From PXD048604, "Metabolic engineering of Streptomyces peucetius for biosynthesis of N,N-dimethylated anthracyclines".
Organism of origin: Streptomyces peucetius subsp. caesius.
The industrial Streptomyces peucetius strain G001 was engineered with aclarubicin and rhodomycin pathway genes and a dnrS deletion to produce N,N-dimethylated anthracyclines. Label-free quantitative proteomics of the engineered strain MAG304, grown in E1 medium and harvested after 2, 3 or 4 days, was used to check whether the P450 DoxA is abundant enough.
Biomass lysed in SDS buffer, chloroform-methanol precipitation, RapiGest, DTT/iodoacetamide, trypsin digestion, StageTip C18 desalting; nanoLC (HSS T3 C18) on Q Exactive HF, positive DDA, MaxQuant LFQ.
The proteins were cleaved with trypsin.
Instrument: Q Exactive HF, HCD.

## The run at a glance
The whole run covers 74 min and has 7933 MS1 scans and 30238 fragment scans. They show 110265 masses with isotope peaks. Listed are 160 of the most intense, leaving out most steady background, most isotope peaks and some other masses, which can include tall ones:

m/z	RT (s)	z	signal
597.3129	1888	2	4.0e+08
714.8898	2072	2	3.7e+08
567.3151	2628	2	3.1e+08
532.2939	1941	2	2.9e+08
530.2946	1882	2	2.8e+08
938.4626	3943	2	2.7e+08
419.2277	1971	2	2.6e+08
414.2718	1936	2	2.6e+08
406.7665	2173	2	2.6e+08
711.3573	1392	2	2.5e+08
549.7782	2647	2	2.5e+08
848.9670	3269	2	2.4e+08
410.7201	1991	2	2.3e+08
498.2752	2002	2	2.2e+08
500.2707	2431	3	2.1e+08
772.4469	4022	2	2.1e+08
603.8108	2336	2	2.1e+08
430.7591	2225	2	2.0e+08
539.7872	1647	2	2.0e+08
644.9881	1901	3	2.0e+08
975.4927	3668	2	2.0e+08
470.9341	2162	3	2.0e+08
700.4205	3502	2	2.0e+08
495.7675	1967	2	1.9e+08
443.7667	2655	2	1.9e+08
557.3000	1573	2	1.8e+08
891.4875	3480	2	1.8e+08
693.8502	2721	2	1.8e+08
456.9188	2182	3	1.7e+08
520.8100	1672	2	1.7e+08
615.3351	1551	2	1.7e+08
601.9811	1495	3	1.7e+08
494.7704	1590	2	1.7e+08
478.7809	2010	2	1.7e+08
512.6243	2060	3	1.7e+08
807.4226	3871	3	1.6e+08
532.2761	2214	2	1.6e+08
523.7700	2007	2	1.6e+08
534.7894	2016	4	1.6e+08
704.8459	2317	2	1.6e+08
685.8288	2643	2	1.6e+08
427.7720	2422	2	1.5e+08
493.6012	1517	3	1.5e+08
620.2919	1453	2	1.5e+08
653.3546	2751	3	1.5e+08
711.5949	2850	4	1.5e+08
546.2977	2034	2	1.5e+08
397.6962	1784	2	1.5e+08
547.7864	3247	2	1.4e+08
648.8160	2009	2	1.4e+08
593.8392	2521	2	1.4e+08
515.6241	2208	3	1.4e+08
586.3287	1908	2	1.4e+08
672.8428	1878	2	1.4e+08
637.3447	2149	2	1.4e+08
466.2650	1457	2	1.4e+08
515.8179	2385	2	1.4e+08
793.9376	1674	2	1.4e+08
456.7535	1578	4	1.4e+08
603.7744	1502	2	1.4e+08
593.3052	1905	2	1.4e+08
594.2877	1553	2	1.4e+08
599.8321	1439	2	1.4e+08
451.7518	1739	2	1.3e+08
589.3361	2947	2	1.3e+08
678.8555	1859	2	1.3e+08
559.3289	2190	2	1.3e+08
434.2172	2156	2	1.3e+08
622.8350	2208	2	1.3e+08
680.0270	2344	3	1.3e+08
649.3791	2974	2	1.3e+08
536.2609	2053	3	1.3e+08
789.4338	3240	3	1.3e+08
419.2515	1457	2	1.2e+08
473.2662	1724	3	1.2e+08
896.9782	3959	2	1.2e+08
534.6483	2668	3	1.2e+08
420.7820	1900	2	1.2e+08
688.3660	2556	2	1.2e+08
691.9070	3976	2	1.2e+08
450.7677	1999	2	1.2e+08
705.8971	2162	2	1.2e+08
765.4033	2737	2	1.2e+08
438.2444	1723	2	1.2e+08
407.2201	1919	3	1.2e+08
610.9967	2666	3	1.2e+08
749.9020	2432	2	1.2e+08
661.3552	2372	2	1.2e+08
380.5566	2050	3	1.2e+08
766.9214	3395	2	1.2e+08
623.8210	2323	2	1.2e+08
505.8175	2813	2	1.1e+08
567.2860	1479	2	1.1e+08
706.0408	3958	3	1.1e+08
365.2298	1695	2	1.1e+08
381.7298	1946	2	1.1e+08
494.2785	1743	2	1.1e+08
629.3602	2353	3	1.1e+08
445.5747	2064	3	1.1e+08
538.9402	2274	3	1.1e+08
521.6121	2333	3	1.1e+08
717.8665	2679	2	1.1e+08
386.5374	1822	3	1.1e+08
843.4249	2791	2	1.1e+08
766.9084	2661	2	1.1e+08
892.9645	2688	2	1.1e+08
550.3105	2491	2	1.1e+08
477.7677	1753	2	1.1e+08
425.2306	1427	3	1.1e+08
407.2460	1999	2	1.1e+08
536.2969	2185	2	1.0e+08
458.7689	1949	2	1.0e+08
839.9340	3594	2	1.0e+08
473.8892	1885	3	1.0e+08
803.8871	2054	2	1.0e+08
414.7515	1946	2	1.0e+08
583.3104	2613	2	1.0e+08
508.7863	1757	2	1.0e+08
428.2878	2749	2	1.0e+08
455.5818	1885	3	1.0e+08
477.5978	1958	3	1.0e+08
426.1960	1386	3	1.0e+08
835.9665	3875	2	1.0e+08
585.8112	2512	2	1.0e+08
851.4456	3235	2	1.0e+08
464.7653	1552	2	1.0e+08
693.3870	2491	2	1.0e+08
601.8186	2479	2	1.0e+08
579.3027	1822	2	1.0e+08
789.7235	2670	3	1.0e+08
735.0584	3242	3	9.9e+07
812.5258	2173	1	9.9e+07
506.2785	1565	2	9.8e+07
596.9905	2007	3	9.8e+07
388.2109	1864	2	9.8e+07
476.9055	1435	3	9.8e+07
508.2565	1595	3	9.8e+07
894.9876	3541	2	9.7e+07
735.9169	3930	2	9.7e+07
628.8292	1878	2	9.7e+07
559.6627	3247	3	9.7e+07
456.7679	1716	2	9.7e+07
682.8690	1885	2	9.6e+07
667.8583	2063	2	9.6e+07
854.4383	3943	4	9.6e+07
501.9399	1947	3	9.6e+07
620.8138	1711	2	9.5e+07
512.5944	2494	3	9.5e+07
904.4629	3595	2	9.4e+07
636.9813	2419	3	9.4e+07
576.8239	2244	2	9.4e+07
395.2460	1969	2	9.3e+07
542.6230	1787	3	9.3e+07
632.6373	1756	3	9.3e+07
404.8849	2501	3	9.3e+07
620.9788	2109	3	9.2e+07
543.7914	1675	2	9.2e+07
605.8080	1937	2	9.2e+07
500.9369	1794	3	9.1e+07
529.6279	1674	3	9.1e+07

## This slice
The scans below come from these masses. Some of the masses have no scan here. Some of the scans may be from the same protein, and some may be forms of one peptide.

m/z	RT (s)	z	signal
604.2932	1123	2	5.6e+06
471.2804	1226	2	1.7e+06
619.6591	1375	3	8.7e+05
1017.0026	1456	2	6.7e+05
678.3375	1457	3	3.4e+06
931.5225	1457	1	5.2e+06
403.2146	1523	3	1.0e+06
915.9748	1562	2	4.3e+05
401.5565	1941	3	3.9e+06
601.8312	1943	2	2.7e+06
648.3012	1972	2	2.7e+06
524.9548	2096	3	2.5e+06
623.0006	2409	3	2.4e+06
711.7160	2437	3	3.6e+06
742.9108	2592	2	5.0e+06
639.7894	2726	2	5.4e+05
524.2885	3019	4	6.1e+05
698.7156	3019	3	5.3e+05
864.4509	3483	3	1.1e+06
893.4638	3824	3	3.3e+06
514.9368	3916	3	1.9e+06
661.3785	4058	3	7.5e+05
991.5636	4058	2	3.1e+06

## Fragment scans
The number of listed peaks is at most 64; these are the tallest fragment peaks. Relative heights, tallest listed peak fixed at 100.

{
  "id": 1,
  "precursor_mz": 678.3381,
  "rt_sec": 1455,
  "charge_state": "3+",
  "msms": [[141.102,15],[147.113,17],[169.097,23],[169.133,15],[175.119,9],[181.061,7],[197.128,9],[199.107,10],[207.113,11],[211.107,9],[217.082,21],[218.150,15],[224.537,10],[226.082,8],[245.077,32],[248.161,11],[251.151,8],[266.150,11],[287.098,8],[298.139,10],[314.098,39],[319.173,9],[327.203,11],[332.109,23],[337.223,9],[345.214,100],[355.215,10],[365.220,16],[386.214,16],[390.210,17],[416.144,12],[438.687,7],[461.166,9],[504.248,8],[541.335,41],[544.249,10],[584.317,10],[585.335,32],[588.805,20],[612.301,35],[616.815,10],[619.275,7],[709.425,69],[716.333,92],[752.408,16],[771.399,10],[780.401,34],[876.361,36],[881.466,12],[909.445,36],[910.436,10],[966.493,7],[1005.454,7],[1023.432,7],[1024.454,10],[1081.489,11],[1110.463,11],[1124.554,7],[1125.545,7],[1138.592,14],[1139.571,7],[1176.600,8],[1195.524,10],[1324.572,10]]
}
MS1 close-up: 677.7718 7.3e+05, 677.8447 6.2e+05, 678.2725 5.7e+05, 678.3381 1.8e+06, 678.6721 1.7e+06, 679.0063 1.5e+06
Fragment ions: y(1) at 147.113 | y(2) at 248.161 | y(3) at 345.214 | y(5) at 541.335 | y(7) at 709.425 | y(7)(2+) at 355.215 | y(11) at 1124.554 | b(4) at 386.214 | b(6) at 612.301 | b(8) at 780.401 | b(9) at 909.445 | b(10) at 1024.454 | b(11) at 1081.489 | b(12) at 1195.524 | b(13) at 1324.572 | y(3)-18 at 327.203 | a(6) at 584.317 | a(8) at 752.408 | int(PAP) at 266.150 | int(N[+0.9840]GN) at 287.098 | int(EPA) at 298.139 | int(PAPV) at 365.220
Putative peptide: GATRPEPAEN[+0.9840]GNEPAPVPTK - near certain, 98%

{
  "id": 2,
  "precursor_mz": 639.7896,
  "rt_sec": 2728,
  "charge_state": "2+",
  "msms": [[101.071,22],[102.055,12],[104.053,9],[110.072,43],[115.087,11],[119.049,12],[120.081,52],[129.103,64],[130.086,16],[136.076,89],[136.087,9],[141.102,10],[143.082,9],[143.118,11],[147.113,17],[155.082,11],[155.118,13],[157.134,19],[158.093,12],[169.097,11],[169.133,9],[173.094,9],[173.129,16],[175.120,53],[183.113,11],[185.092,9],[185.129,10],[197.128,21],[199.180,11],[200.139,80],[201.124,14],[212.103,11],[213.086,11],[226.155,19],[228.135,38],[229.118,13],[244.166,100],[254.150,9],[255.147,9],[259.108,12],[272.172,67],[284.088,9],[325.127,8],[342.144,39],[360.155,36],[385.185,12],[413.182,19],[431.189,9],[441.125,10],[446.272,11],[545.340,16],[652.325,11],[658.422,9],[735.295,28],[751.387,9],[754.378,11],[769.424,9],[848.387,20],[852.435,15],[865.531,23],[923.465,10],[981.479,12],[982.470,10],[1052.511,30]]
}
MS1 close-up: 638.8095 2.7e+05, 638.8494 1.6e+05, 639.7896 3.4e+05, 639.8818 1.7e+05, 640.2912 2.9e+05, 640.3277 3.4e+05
Fragment ions: y(1) at 147.113 | y(2) at 244.166 | y(6) at 735.295 | y(7) at 848.387 | b(2) at 259.108 | b(3) at 360.155 | b(4) at 431.189 | y(1)-18 at 129.103 | y(1)-17 at 130.086 | y(2)-18 at 226.155 | b(3)-18 at 342.144 | b(4)-18 at 413.182 | Q immonium at 101.071 | F immonium at 120.081
Putative peptide: [-17.0265]-QFTALDC[+57.0215]TDPK - near certain, 99%
Protein: Protein translocase subunit SecD (secD, A0ABY6I5T5)

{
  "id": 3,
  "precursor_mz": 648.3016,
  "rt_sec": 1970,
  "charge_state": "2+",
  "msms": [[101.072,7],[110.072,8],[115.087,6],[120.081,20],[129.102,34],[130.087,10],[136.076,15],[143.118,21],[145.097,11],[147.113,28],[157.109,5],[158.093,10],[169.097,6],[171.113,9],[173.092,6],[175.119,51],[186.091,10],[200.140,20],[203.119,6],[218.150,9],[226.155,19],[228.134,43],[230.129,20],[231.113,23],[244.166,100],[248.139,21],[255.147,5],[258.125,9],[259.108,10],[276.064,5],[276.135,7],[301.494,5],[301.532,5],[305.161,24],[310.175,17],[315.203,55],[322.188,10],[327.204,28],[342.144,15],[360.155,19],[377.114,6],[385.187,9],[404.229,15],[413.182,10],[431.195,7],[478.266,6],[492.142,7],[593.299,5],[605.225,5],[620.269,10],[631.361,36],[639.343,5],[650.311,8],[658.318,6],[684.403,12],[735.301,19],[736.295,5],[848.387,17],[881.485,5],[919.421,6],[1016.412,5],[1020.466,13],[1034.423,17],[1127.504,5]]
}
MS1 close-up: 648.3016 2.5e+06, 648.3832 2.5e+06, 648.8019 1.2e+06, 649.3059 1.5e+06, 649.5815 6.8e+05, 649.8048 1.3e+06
Compared with scan 2, the neutral mass is about 17.02 Da heavier. The peaks in common include scan 2's y(1), y(2), y(6) and y(7). Moved by the same mass: scan 2's b(2) to 276.135.
Fragment ions: y(1) at 147.113 | y(2) at 244.166 | y(5) at 620.269 | y(6) at 735.301 | y(7) at 848.387 | y(8) at 919.421 | y(9) at 1020.466 | b(2) at 276.135 | y(1)-18 at 129.102 | y(1)-17 at 130.087 | y(2)-18 at 226.155 | b(2)-18 at 258.125 | b(2)-17 at 259.108 | b(3)-17 at 360.155 | b(4)-17 at 431.195 | b(6)-18 at 658.318 | b(9)-18 at 1034.423 | a(1) at 101.072 | a(2) at 248.139 | int(DC[+57.0215]T) at 377.114 | int(DC[+57.0215]TD) at 492.142 | F immonium at 120.081
Putative peptide: QFTALDC[+57.0215]TDPK - near certain, 99%
Protein: Protein translocase subunit SecD (secD, A0ABY6I5T5)

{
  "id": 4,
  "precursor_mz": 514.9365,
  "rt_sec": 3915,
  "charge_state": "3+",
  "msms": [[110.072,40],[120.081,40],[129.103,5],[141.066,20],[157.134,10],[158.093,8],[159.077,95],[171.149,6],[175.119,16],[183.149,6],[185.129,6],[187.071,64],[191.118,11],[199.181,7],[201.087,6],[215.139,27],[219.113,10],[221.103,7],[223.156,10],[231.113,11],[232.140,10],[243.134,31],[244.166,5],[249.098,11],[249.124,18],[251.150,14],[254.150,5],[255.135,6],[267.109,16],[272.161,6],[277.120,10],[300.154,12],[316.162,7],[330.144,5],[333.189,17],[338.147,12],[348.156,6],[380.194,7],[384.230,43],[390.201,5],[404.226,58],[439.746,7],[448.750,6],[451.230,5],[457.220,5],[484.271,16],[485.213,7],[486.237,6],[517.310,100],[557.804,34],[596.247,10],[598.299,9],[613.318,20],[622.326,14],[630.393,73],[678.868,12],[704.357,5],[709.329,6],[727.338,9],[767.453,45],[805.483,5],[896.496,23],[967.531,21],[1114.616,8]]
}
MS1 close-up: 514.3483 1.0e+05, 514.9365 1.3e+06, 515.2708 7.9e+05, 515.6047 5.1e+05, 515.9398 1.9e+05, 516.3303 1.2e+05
Fragment ions: y(1) at 175.119 | y(2) at 232.140 | y(3) at 333.189 | y(4) at 404.226 | y(5) at 517.310 | y(6) at 630.393 | y(7) at 767.453 | y(7)(2+) at 384.230 | y(8) at 896.496 | y(8)(2+) at 448.750 | y(9) at 967.531 | y(9)(2+) at 484.271 | y(10)(2+) at 557.804 | y(11)(2+) at 622.326 | y(12)(2+) at 678.868 | b(2) at 187.071 | b(3) at 300.154 | y(1)-17 at 158.093 | y(3)-17 at 316.162 | y(8)-18(2+) at 439.746 | y(11)-18(2+) at 613.318 | a(2) at 159.077 | a(3) at 272.161 | int(AL-28) at 157.134 | int(AL) at 185.129 | int(FA-28) at 191.118 | int(AE) at 201.087 | int(LE-28) at 215.139 | int(FA) at 219.113 | int(HL-28) at 223.156 | int(LE) at 243.134 | int(EH-18) at 249.098 | int(EF-28) at 249.124 | int(HL) at 251.150 | int(EH) at 267.109 | int(EF) at 277.120 | int(EFA-18) at 330.144 | int(AEH) at 338.147 | int(EFA) at 348.156 | int(EHL) at 380.194 | int(LEF) at 390.201 | int(AEHL) at 451.230 | int(FAEH) at 485.213 | H immonium at 110.072 | F immonium at 120.081
Putative peptide: DALEFAEHLLATGR - near certain, 99%

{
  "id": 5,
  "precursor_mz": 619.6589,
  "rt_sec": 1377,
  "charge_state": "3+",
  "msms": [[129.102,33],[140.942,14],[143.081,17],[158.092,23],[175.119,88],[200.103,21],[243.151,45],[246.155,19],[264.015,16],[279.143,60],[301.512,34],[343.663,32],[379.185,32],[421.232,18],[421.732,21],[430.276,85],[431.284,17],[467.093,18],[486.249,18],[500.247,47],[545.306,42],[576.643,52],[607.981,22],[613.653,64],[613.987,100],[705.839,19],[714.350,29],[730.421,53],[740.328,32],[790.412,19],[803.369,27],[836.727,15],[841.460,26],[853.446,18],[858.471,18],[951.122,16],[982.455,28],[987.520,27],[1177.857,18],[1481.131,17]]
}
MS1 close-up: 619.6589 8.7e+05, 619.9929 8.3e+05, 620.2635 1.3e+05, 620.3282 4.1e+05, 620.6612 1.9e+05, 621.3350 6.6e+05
Fragment ions: no ion series assigned
Putative peptide: no reliable match

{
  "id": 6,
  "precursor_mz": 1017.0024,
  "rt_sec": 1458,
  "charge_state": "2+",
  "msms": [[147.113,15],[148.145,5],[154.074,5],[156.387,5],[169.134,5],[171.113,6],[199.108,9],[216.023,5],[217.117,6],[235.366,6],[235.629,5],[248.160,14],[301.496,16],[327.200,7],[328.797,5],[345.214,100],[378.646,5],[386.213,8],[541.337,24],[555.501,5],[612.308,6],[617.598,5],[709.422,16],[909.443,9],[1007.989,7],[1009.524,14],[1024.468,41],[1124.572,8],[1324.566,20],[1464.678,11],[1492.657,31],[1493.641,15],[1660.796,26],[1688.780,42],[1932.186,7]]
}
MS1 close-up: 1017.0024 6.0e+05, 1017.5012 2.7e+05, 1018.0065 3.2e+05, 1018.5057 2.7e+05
Same neutral mass as scan 1, in a different charge state and at about the same time. Shared peaks include that scan's b(10), b(13), y(1), y(2), y(3), y(5), y(7) and y(11).
Fragment ions: y(1) at 147.113 | y(2) at 248.160 | y(3) at 345.214 | y(5) at 541.337 | y(7) at 709.422 | y(10) at 1009.524 | y(11) at 1124.572 | b(4) at 386.213 | b(6) at 612.308 | b(9) at 909.443 | b(10) at 1024.468 | b(13) at 1324.566 | b(15) at 1492.657 | b(17) at 1688.780 | y(3)-18 at 327.200 | a(17) at 1660.796 | parent-18(2+) at 1007.989 | int(PT-28) at 171.113 | int(PT) at 199.108
Putative peptide: GATRPEPAEN[+0.9840]GNEPAPVPTK - very likely, 90%

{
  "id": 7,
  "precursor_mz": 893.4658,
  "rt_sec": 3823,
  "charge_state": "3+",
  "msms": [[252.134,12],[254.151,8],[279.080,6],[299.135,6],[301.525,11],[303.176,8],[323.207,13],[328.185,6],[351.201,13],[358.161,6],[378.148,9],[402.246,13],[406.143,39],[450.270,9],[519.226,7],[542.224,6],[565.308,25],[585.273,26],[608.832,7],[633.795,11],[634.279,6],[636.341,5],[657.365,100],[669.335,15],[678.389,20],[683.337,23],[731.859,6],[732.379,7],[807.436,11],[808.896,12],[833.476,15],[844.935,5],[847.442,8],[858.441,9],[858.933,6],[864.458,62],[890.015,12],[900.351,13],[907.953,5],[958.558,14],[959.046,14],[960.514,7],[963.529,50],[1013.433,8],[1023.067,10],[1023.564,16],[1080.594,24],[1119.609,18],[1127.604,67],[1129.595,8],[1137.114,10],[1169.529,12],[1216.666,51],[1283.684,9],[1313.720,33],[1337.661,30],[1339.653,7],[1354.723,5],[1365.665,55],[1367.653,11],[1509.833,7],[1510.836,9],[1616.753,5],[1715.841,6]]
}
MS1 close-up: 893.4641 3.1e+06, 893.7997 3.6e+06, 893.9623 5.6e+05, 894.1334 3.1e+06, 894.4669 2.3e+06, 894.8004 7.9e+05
Fragment ions: y(3) at 303.176 | y(4) at 402.246 | y(5) at 565.308 | y(6) at 678.389 | y(7) at 807.436 | y(8) at 864.458 | y(9) at 963.529 | y(11) at 1119.609 | y(12) at 1216.666 | y(12)(2+) at 608.832 | y(13) at 1313.720 | y(13)(2+) at 657.365 | y(15) at 1509.833 | y(16)(2+) at 833.476 | y(17)(2+) at 890.015 | y(18)(2+) at 958.558 | y(19)(2+) at 1023.067 | y(20)(2+) at 1080.594 | y(21)(2+) at 1137.114 | b(3) at 406.143 | b(4) at 519.226 | b(7) at 900.351 | b(8) at 1013.433 | b(9) at 1169.529 | b(9)(2+) at 585.273 | b(10)(2+) at 633.795 | b(11) at 1365.665 | b(11)(2+) at 683.337 | b(12)(2+) at 731.859 | b(14)(2+) at 808.896 | b(15) at 1715.841 | b(15)(2+) at 858.441 | b(16)(2+) at 907.953 | y(8)-17 at 847.442 | a(2) at 279.080 | a(3) at 378.148 | a(11) at 1337.661 | int(PPG) at 252.134 | int(PGV) at 254.151 | int(VLD) at 328.185 | int(VPPG) at 351.201 | int(LDE) at 358.161 | int(PPGVV) at 450.270 | y(19)(2+) M+1 at 1023.564 | y(15) M+1 at 1510.836
Putative peptide: C[+39.9949]YVLDEHLRPVPPGVVGELYVAGR - likely, 70%

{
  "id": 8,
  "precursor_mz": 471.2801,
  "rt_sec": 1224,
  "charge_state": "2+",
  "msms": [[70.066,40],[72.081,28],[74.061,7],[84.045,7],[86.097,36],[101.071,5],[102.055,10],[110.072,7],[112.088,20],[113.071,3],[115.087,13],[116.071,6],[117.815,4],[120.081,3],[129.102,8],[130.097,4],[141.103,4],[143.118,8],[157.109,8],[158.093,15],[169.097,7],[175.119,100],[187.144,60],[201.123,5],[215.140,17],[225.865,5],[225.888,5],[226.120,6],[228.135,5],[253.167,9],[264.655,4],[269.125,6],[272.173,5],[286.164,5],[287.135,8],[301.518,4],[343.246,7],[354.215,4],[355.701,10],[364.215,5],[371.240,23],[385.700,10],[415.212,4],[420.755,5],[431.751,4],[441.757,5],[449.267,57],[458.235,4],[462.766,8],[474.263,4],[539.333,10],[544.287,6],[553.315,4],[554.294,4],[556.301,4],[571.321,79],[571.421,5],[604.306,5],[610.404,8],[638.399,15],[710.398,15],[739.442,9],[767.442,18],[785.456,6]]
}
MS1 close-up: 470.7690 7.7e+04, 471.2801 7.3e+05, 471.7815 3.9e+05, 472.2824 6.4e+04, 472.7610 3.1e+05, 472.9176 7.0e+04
Fragment ions: y(1) at 175.119 | y(4) at 474.263 | y(5) at 571.321 | y(5)(2+) at 286.164 | y(6)(2+) at 364.215 | y(7)(2+) at 420.755 | b(2) at 215.140 | b(3) at 371.240 | b(5) at 539.333 | b(6) at 638.399 | b(7) at 767.442 | y(1)-18 at 157.109 | y(1)-17 at 158.093 | y(2)-17 at 287.135 | y(5)-18 at 553.315 | y(5)-17 at 554.294 | y(6)-17 at 710.398 | y(6)-17(2+) at 355.701 | b(3)-17 at 354.215 | a(1) at 74.061 | a(2) at 187.144 | a(3) at 343.246 | a(6) at 610.404 | a(7) at 739.442 | parent-17(2+) at 462.766 | int(PA-28) at 141.103 | int(PA) at 169.097 | P immonium at 70.066 | V immonium at 72.081 | E-18 immonium at 84.045 | L/I immonium at 86.097 | E immonium at 102.055 | R-17 immonium at 112.088
Putative peptide: TLRPAVER - near certain, 99%
Protein: Protein translocase subunit SecD (secD, A0ABY6I5T5)

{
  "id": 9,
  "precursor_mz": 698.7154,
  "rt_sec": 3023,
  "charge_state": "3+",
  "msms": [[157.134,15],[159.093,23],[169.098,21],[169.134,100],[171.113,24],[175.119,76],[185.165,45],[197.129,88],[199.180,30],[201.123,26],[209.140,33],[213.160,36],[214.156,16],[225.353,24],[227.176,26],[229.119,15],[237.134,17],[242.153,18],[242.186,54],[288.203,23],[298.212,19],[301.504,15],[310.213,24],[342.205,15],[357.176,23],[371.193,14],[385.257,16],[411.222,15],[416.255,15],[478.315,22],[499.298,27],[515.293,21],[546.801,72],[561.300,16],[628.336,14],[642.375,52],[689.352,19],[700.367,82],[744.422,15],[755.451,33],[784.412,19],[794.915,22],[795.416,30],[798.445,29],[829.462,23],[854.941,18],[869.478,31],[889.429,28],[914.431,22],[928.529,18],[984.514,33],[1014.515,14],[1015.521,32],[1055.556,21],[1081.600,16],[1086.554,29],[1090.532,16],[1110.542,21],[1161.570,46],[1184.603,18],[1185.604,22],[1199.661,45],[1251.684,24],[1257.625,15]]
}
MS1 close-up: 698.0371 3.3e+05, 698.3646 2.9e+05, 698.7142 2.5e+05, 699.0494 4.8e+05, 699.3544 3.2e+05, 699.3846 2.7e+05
Fragment ions: y(1) at 175.119 | y(2) at 288.203 | y(5) at 642.375 | y(6) at 755.451 | y(8) at 984.514 | y(9)(2+) at 561.300 | y(14)(2+) at 794.915 | b(2) at 227.176 | b(3) at 298.212 | y(10)-17 at 1161.570 | y(15)-17(2+) at 854.941 | b(11)-18(2+) at 546.801 | a(2) at 199.180 | int(VVDG) at 371.193 | int(PVVD) at 411.222 | W immonium at 159.093 | y(14)(2+) M+1 at 795.416
Putative peptide: LLAAHPVVDGHNDLPWALR - near certain, 99%
Protein: Dipeptidase (OGH68_13975, A0ABY6I6D4)

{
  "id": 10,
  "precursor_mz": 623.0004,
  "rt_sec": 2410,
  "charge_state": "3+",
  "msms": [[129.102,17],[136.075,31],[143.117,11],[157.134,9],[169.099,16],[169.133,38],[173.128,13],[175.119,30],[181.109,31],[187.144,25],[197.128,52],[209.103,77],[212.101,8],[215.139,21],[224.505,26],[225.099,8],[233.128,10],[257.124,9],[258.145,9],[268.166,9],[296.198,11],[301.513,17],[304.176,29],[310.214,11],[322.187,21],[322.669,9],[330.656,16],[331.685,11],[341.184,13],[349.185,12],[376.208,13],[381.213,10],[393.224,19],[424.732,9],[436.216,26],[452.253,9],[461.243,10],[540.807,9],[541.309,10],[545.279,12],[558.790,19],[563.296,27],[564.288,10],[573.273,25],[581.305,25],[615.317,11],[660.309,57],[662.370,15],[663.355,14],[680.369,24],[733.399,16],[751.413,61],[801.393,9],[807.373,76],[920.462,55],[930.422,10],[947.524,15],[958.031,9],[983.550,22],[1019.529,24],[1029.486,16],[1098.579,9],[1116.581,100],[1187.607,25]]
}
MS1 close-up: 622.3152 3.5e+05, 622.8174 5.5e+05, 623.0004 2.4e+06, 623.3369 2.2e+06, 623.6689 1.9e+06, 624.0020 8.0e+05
Fragment ions: y(1) at 175.119 | y(3) at 349.185 | y(4) at 436.216 | y(5) at 573.273 | y(6) at 660.309 | y(6)(2+) at 330.656 | y(7) at 807.373 | y(8) at 920.462 | y(9) at 1019.529 | y(10) at 1116.581 | y(10)(2+) at 558.790 | y(11) at 1187.607 | b(2) at 209.103 | b(3) at 322.187 | b(4) at 393.224 | b(6) at 581.305 | b(7) at 680.369 | b(8) at 751.413 | b(8)(2+) at 376.208 | b(9)(2+) at 424.732 | b(10) at 947.524 | y(10)-18 at 1098.579 | b(3)-18 at 304.176 | b(6)-18 at 563.296 | b(7)-18 at 662.370 | b(7)-18(2+) at 331.685 | b(8)-18 at 733.399 | a(2) at 181.109 | int(AP) at 169.099 | int(PV-28) at 169.133 | int(PV) at 197.128 | int(SH) at 225.099 | int(SVA) at 258.145 | int(VAP) at 268.166 | int(PVI) at 310.214
Putative peptide: HALATSVAPVIFSHSSSR - near certain, 99%
Protein: Dipeptidase (OGH68_13975, A0ABY6I6D4)

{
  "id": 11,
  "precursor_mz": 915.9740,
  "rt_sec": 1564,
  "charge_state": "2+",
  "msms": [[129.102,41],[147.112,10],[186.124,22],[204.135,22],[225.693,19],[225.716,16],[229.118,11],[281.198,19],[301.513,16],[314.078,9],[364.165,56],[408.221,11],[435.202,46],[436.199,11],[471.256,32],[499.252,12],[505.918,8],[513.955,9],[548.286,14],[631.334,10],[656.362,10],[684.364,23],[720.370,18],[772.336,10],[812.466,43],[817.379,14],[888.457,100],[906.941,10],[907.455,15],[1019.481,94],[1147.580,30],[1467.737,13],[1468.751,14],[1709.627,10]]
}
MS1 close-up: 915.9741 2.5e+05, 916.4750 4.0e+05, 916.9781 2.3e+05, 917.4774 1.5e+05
Fragment ions: y(1) at 147.112 | y(2) at 204.135 | y(3) at 364.165 | y(4) at 435.202 | y(5) at 548.286 | y(7) at 720.370 | y(10) at 1019.481 | y(11) at 1147.580 | b(2) at 186.124 | b(5) at 471.256 | b(7) at 684.364 | b(8) at 812.466 | y(1)-18 at 129.102 | y(8)-18 at 817.379 | b(3)-18 at 281.198 | parent-17(2+) at 907.455
Putative peptide: GKLGDNVKPSDTALAC[+57.0215]GK - likely, 70% or GKLGDNVKPSDTAIAC[+57.0215]GK - long shot, 30%
Mass alone cannot separate the I and L versions.
Protein: Protein translocase subunit SecD (secD, A0ABY6I5T5)

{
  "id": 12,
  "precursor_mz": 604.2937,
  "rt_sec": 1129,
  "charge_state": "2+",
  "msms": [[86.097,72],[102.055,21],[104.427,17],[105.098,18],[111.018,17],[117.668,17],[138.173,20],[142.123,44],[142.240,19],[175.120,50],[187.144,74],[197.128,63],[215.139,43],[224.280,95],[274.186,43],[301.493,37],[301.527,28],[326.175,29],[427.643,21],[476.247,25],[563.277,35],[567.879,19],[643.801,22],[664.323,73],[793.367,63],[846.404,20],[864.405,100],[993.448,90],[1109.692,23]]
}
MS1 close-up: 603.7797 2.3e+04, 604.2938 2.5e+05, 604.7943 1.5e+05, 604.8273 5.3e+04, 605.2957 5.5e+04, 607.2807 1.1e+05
Fragment ions: y(1) at 175.120 | y(4) at 476.247 | y(5) at 563.277 | y(6) at 664.323 | y(7) at 793.367 | y(8) at 864.405 | y(9) at 993.448 | b(2) at 215.139 | y(8)-18 at 846.404 | b(2)-18 at 197.128 | b(3)-18 at 326.175 | a(2) at 187.144 | L/I immonium at 86.097 | E immonium at 102.055
Putative peptide: LTEAETSETAR - near certain, 99%

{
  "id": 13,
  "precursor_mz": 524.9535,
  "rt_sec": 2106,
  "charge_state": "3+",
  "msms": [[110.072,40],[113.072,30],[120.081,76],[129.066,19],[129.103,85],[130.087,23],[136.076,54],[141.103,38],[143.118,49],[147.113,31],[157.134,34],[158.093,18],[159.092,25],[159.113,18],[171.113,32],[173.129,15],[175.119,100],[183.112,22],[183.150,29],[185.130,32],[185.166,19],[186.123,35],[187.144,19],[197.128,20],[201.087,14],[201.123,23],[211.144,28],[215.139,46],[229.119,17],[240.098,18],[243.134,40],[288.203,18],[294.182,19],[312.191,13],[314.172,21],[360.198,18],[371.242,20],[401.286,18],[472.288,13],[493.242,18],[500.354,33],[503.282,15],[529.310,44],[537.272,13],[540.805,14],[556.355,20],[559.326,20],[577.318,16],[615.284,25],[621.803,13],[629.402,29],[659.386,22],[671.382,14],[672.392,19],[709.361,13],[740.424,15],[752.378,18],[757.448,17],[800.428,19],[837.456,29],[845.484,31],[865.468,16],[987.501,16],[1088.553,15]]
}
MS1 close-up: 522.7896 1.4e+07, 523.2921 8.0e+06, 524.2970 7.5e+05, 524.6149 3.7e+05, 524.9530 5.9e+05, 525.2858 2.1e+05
Fragment ions: y(1) at 175.119 | y(2) at 288.203 | y(3) at 401.286 | y(4) at 500.354 | y(5) at 629.402 | y(6) at 757.448 | y(9)(2+) at 540.805 | b(4) at 493.242 | y(1)-17 at 158.093 | y(6)-17 at 740.424 | Y immonium at 136.076
Putative peptide: NSKYPPEQEVLLR - near certain, 99%

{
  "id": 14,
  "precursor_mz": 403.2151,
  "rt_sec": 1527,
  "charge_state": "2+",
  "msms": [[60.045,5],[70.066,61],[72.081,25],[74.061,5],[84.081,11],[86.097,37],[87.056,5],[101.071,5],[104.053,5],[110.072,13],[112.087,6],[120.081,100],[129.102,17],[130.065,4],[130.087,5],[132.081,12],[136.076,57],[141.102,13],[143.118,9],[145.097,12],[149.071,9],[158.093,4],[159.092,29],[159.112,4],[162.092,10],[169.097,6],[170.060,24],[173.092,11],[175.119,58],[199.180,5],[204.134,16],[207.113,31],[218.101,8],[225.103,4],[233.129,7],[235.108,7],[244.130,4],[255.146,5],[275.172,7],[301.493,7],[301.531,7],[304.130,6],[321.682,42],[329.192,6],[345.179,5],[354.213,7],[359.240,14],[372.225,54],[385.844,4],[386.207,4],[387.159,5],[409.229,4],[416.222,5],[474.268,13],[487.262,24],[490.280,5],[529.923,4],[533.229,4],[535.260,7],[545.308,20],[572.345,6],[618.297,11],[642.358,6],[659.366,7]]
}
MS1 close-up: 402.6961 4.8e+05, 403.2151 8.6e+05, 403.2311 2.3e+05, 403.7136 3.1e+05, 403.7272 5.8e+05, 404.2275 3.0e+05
Fragment ions: y(1) at 175.119 | y(3) at 359.240 | y(4) at 474.268 | y(5) at 545.308 | y(6) at 642.358 | y(6)(2+) at 321.682 | y(1)-17 at 158.093 | a(2) at 233.129 | P immonium at 70.066 | L/I immonium at 86.097 | R-17 immonium at 112.087 | Y immonium at 136.076
Putative peptide: YPADLAR - very likely, 85%
Protein: Dipeptidase (OGH68_13975, A0ABY6I6D4)

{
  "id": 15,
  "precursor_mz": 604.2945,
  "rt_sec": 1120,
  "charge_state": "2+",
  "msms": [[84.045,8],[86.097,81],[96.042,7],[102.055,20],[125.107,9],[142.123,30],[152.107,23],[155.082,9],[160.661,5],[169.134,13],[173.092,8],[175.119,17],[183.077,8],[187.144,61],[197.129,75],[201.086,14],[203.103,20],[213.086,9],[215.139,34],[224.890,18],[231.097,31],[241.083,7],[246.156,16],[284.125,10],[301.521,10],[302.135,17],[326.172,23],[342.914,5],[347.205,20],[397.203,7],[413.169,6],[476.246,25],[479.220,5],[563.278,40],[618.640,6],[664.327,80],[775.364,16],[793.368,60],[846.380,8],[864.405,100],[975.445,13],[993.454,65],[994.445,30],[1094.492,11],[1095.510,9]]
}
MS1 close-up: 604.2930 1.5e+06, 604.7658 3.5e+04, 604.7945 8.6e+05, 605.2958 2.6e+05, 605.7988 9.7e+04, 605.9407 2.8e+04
Same precursor as scan 12 and at about the same time. Recurring here: scan 12's b(2), y(1), y(4), y(5), y(6), y(7), y(8) and y(9).
Fragment ions: y(1) at 175.119 | y(2) at 246.156 | y(3) at 347.205 | y(4) at 476.246 | y(5) at 563.278 | y(6) at 664.327 | y(7) at 793.368 | y(8) at 864.405 | y(9) at 993.454 | y(10) at 1094.492 | b(2) at 215.139 | y(7)-18 at 775.364 | y(9)-18 at 975.445 | b(2)-18 at 197.129 | b(3)-18 at 326.172 | b(4)-18 at 397.203 | a(2) at 187.144 | int(TA-18) at 155.082 | int(TA) at 173.092 | int(EA-18) at 183.077 | int(EA) at 201.086 | int(TE-28) at 203.103 | int(TE-18) at 213.086 | int(TE) at 231.097 | int(TEA-18) at 284.125 | int(TEA) at 302.135 | E-18 immonium at 84.045 | L/I immonium at 86.097 | E immonium at 102.055
Putative peptide: LTEAETSETAR - near certain, 99%

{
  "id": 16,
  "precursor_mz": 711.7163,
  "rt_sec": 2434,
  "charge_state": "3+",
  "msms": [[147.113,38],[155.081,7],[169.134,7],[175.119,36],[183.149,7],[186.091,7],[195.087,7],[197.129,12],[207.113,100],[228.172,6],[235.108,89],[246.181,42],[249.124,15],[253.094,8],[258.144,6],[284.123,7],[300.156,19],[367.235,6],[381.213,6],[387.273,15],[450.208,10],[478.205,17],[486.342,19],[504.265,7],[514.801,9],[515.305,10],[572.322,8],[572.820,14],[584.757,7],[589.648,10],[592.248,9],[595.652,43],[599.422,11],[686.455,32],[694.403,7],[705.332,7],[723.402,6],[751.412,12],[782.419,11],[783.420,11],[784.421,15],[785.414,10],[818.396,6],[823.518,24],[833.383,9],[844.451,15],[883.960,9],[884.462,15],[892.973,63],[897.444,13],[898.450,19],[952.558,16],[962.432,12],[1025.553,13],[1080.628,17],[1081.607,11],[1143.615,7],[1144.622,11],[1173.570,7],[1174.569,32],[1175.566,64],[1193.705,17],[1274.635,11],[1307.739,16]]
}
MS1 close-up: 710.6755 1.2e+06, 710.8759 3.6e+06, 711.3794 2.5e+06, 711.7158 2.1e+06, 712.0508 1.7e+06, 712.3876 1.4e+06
Fragment ions: no ion series assigned
Putative peptide: no confident match

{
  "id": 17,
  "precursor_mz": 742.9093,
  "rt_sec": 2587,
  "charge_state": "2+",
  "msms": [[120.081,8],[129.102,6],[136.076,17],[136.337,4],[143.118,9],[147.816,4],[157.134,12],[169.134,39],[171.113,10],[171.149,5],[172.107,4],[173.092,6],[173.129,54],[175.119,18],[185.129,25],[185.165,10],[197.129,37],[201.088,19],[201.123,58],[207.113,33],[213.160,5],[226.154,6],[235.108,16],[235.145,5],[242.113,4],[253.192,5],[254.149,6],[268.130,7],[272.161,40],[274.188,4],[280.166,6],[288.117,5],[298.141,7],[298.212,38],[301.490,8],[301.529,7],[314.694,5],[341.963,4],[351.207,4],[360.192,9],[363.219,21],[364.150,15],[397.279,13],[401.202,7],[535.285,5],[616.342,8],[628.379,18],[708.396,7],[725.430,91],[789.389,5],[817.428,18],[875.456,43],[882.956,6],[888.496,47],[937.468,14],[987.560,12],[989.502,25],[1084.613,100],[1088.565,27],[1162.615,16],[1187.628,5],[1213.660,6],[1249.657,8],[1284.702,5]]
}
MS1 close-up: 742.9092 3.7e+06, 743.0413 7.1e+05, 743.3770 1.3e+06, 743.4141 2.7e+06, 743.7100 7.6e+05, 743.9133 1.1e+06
Fragment ions: y(1) at 175.119 | y(2) at 274.188 | y(6) at 628.379 | y(7) at 725.430 | y(7)(2+) at 363.219 | y(8) at 888.496 | y(9) at 987.560 | y(10) at 1084.613 | y(11) at 1213.660 | y(12) at 1284.702 | b(2) at 201.123 | b(3) at 272.161 | b(4) at 401.202 | y(7)-17 at 708.396 | b(3)-18 at 254.149 | a(2) at 173.129 | int(PV-28) at 169.134 | int(AE-28) at 173.092 | int(PV) at 197.129 | int(AE) at 201.088 | int(AEP) at 298.141 | int(PVY) at 360.192 | Y immonium at 136.076
Putative peptide: SIAEPVYPPGVTVR - near certain, 99%
Probable co-eluting peptide: ALLVVNPAATTTSAR, 2+, precursor 742.93. Ions: b(2) at 185.129 | b(3) at 298.212 | b(4) at 397.279 | y(5) at 535.285 | y(9) at 875.456 | y(10) at 989.502 | y(11) at 1088.565

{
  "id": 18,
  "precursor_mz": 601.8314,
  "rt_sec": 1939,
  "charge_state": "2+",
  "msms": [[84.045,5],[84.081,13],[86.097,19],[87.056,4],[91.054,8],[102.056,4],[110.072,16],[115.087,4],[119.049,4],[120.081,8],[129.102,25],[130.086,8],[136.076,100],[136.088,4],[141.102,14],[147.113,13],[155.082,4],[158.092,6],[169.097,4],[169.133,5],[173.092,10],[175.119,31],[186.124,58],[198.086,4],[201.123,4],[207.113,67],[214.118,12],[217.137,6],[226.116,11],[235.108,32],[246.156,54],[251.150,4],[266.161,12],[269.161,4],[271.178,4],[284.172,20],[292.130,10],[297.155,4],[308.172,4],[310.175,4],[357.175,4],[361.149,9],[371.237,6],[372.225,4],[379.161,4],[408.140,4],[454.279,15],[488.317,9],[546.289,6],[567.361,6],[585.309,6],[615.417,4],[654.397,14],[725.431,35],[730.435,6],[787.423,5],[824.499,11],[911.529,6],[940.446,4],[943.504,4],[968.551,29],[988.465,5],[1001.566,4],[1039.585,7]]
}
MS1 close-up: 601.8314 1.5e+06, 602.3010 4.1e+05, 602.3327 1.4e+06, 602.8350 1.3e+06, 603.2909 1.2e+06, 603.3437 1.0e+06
Fragment ions: y(1) at 147.113 | y(2) at 284.172 | y(4) at 454.279 | y(5) at 567.361 | y(6) at 654.397 | y(7) at 725.431 | y(8) at 824.499 | y(9) at 911.529 | y(10) at 968.551 | y(11) at 1039.585 | b(2) at 235.108 | b(3) at 292.130 | b(4) at 379.161 | y(1)-18 at 129.102 | y(1)-17 at 130.086 | y(2)-18 at 266.161 | b(4)-18 at 361.149 | a(2) at 207.113 | int(SL) at 201.123 | int(LH) at 251.150 | int(GLH) at 308.172 | K-17 immonium at 84.081 | L/I immonium at 86.097 | H immonium at 110.072 | Y immonium at 136.076
Putative peptide: YAGSVASLGLHK - near certain, 99%

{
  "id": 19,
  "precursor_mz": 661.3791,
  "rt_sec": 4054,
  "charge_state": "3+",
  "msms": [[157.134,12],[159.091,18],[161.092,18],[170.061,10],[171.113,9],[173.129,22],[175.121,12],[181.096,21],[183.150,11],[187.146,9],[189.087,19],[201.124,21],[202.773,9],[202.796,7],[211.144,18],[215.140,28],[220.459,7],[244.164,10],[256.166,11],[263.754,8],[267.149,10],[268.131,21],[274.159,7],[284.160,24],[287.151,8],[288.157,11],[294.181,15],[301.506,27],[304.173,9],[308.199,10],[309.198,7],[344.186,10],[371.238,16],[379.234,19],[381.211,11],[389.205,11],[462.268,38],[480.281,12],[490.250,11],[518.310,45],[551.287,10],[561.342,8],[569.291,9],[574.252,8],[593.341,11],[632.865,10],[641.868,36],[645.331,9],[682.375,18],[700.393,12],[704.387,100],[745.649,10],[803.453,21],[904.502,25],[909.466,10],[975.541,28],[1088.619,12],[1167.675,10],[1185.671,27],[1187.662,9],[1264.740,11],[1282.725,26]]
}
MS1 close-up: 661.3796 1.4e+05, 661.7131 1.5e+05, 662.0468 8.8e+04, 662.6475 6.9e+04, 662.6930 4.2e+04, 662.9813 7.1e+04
Fragment ions: y(2) at 215.140 | y(3) at 371.238 | y(4) at 518.310 | y(5) at 704.387 | y(6) at 803.453 | y(7) at 904.502 | y(8) at 975.541 | y(9) at 1088.619 | y(10) at 1185.671 | y(10)(2+) at 593.341 | y(11) at 1282.725 | y(11)(2+) at 641.868 | b(2) at 189.087 | b(4) at 389.205 | b(7) at 700.393 | y(5)-17(2+) at 344.186 | y(10)-18 at 1167.675 | y(11)-18 at 1264.740 | y(11)-18(2+) at 632.865 | b(3)-18 at 284.160 | b(6)-18 at 569.291 | b(7)-18 at 682.375 | a(2) at 161.092 | int(SI-28) at 173.129 | int(LP-28) at 183.150 | int(SI) at 201.124 | int(LP) at 211.144 | int(SIS) at 288.157 | int(LPP) at 308.199 | int(PPLA) at 379.234 | int(PPLAT) at 480.281 | W immonium at 159.091
Putative peptide: TSISPTLPPLATVWFRPV - near certain, 99%

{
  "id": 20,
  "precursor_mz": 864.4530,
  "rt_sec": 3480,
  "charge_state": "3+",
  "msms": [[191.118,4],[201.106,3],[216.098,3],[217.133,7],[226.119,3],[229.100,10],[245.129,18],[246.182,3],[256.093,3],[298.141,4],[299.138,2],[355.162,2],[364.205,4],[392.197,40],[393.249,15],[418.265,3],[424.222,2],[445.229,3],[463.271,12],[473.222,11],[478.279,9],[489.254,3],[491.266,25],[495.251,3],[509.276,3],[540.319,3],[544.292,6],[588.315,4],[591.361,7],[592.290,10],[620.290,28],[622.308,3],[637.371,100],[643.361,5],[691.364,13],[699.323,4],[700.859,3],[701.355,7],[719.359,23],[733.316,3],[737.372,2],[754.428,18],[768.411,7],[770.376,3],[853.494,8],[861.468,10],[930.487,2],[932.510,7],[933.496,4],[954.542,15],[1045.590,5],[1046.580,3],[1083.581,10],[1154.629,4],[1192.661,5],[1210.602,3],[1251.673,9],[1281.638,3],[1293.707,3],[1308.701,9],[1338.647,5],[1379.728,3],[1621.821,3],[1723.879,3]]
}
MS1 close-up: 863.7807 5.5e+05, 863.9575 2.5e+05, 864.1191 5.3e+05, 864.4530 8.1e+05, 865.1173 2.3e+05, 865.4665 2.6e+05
Fragment ions: y(4) at 478.279 | y(5) at 591.361 | y(6) at 754.428 | y(7) at 853.494 | y(8) at 954.542 | y(9) at 1083.581 | y(10) at 1154.629 | y(11) at 1251.673 | y(12) at 1308.701 | y(13) at 1379.728 | y(16) at 1621.821 | y(18)(2+) at 930.487 | b(13) at 1210.602 | b(14) at 1281.638 | b(15) at 1338.647 | b(5)-17 at 424.222 | b(6)-17 at 495.251 | int(TGG) at 216.098 | int(AGP) at 226.119 | int(PAE) at 298.141 | int(GPAE) at 355.162
Putative peptide: IGVGNAAFHTGGQAGPAETVYLGVFR at M+2 - very likely, 90%

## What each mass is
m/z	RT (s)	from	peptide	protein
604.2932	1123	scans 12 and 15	LTEAETSETAR	-
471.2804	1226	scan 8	TLRPAVER	secD
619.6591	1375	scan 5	unlabelled	-
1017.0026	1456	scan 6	GATRPEPAEN[+0.9840]GNEPAPVPTK	-
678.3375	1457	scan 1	GATRPEPAEN[+0.9840]GNEPAPVPTK	-
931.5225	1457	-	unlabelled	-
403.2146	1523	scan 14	YPADLAR	Dipeptidase (A0ABY6I6D4)
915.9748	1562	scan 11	GKLGDNVKPSDTALAC[+57.0215]GK (I or L uncertain)	secD
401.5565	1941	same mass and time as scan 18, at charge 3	YAGSVASLGLHK	-
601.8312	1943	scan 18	YAGSVASLGLHK	-
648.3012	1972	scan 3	QFTALDC[+57.0215]TDPK	secD
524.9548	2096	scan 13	NSKYPPEQEVLLR	-
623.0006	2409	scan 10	HALATSVAPVIFSHSSSR	Dipeptidase (A0ABY6I6D4)
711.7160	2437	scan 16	unlabelled	-
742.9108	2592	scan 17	SIAEPVYPPGVTVR	-
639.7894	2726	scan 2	[-17.0265]-QFTALDC[+57.0215]TDPK	secD
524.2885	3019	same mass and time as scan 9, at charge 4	LLAAHPVVDGHNDLPWALR	Dipeptidase (A0ABY6I6D4)
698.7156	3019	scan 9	LLAAHPVVDGHNDLPWALR	Dipeptidase (A0ABY6I6D4)
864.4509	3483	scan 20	IGVGNAAFHTGGQAGPAETVYLGVFR at M+2	-
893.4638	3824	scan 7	C[+39.9949]YVLDEHLRPVPPGVVGELYVAGR (uncertain)	-
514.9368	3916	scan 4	DALEFAEHLLATGR	-
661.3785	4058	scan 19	TSISPTLPPLATVWFRPV	-
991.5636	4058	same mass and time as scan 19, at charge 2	TSISPTLPPLATVWFRPV	-

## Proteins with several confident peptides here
- Scans 2, 3, 8 and 11: 3 peptides of Protein translocase subunit SecD (secD, A0ABY6I5T5). These scans cover residues 230-240, 243-260 and 482-489 of its 591 residues.
- Scans 9, 10 and 14: 3 peptides of Dipeptidase (OGH68_13975, A0ABY6I6D4). These scans cover residues 14-32, 100-106 and 205-222 of its 399 residues.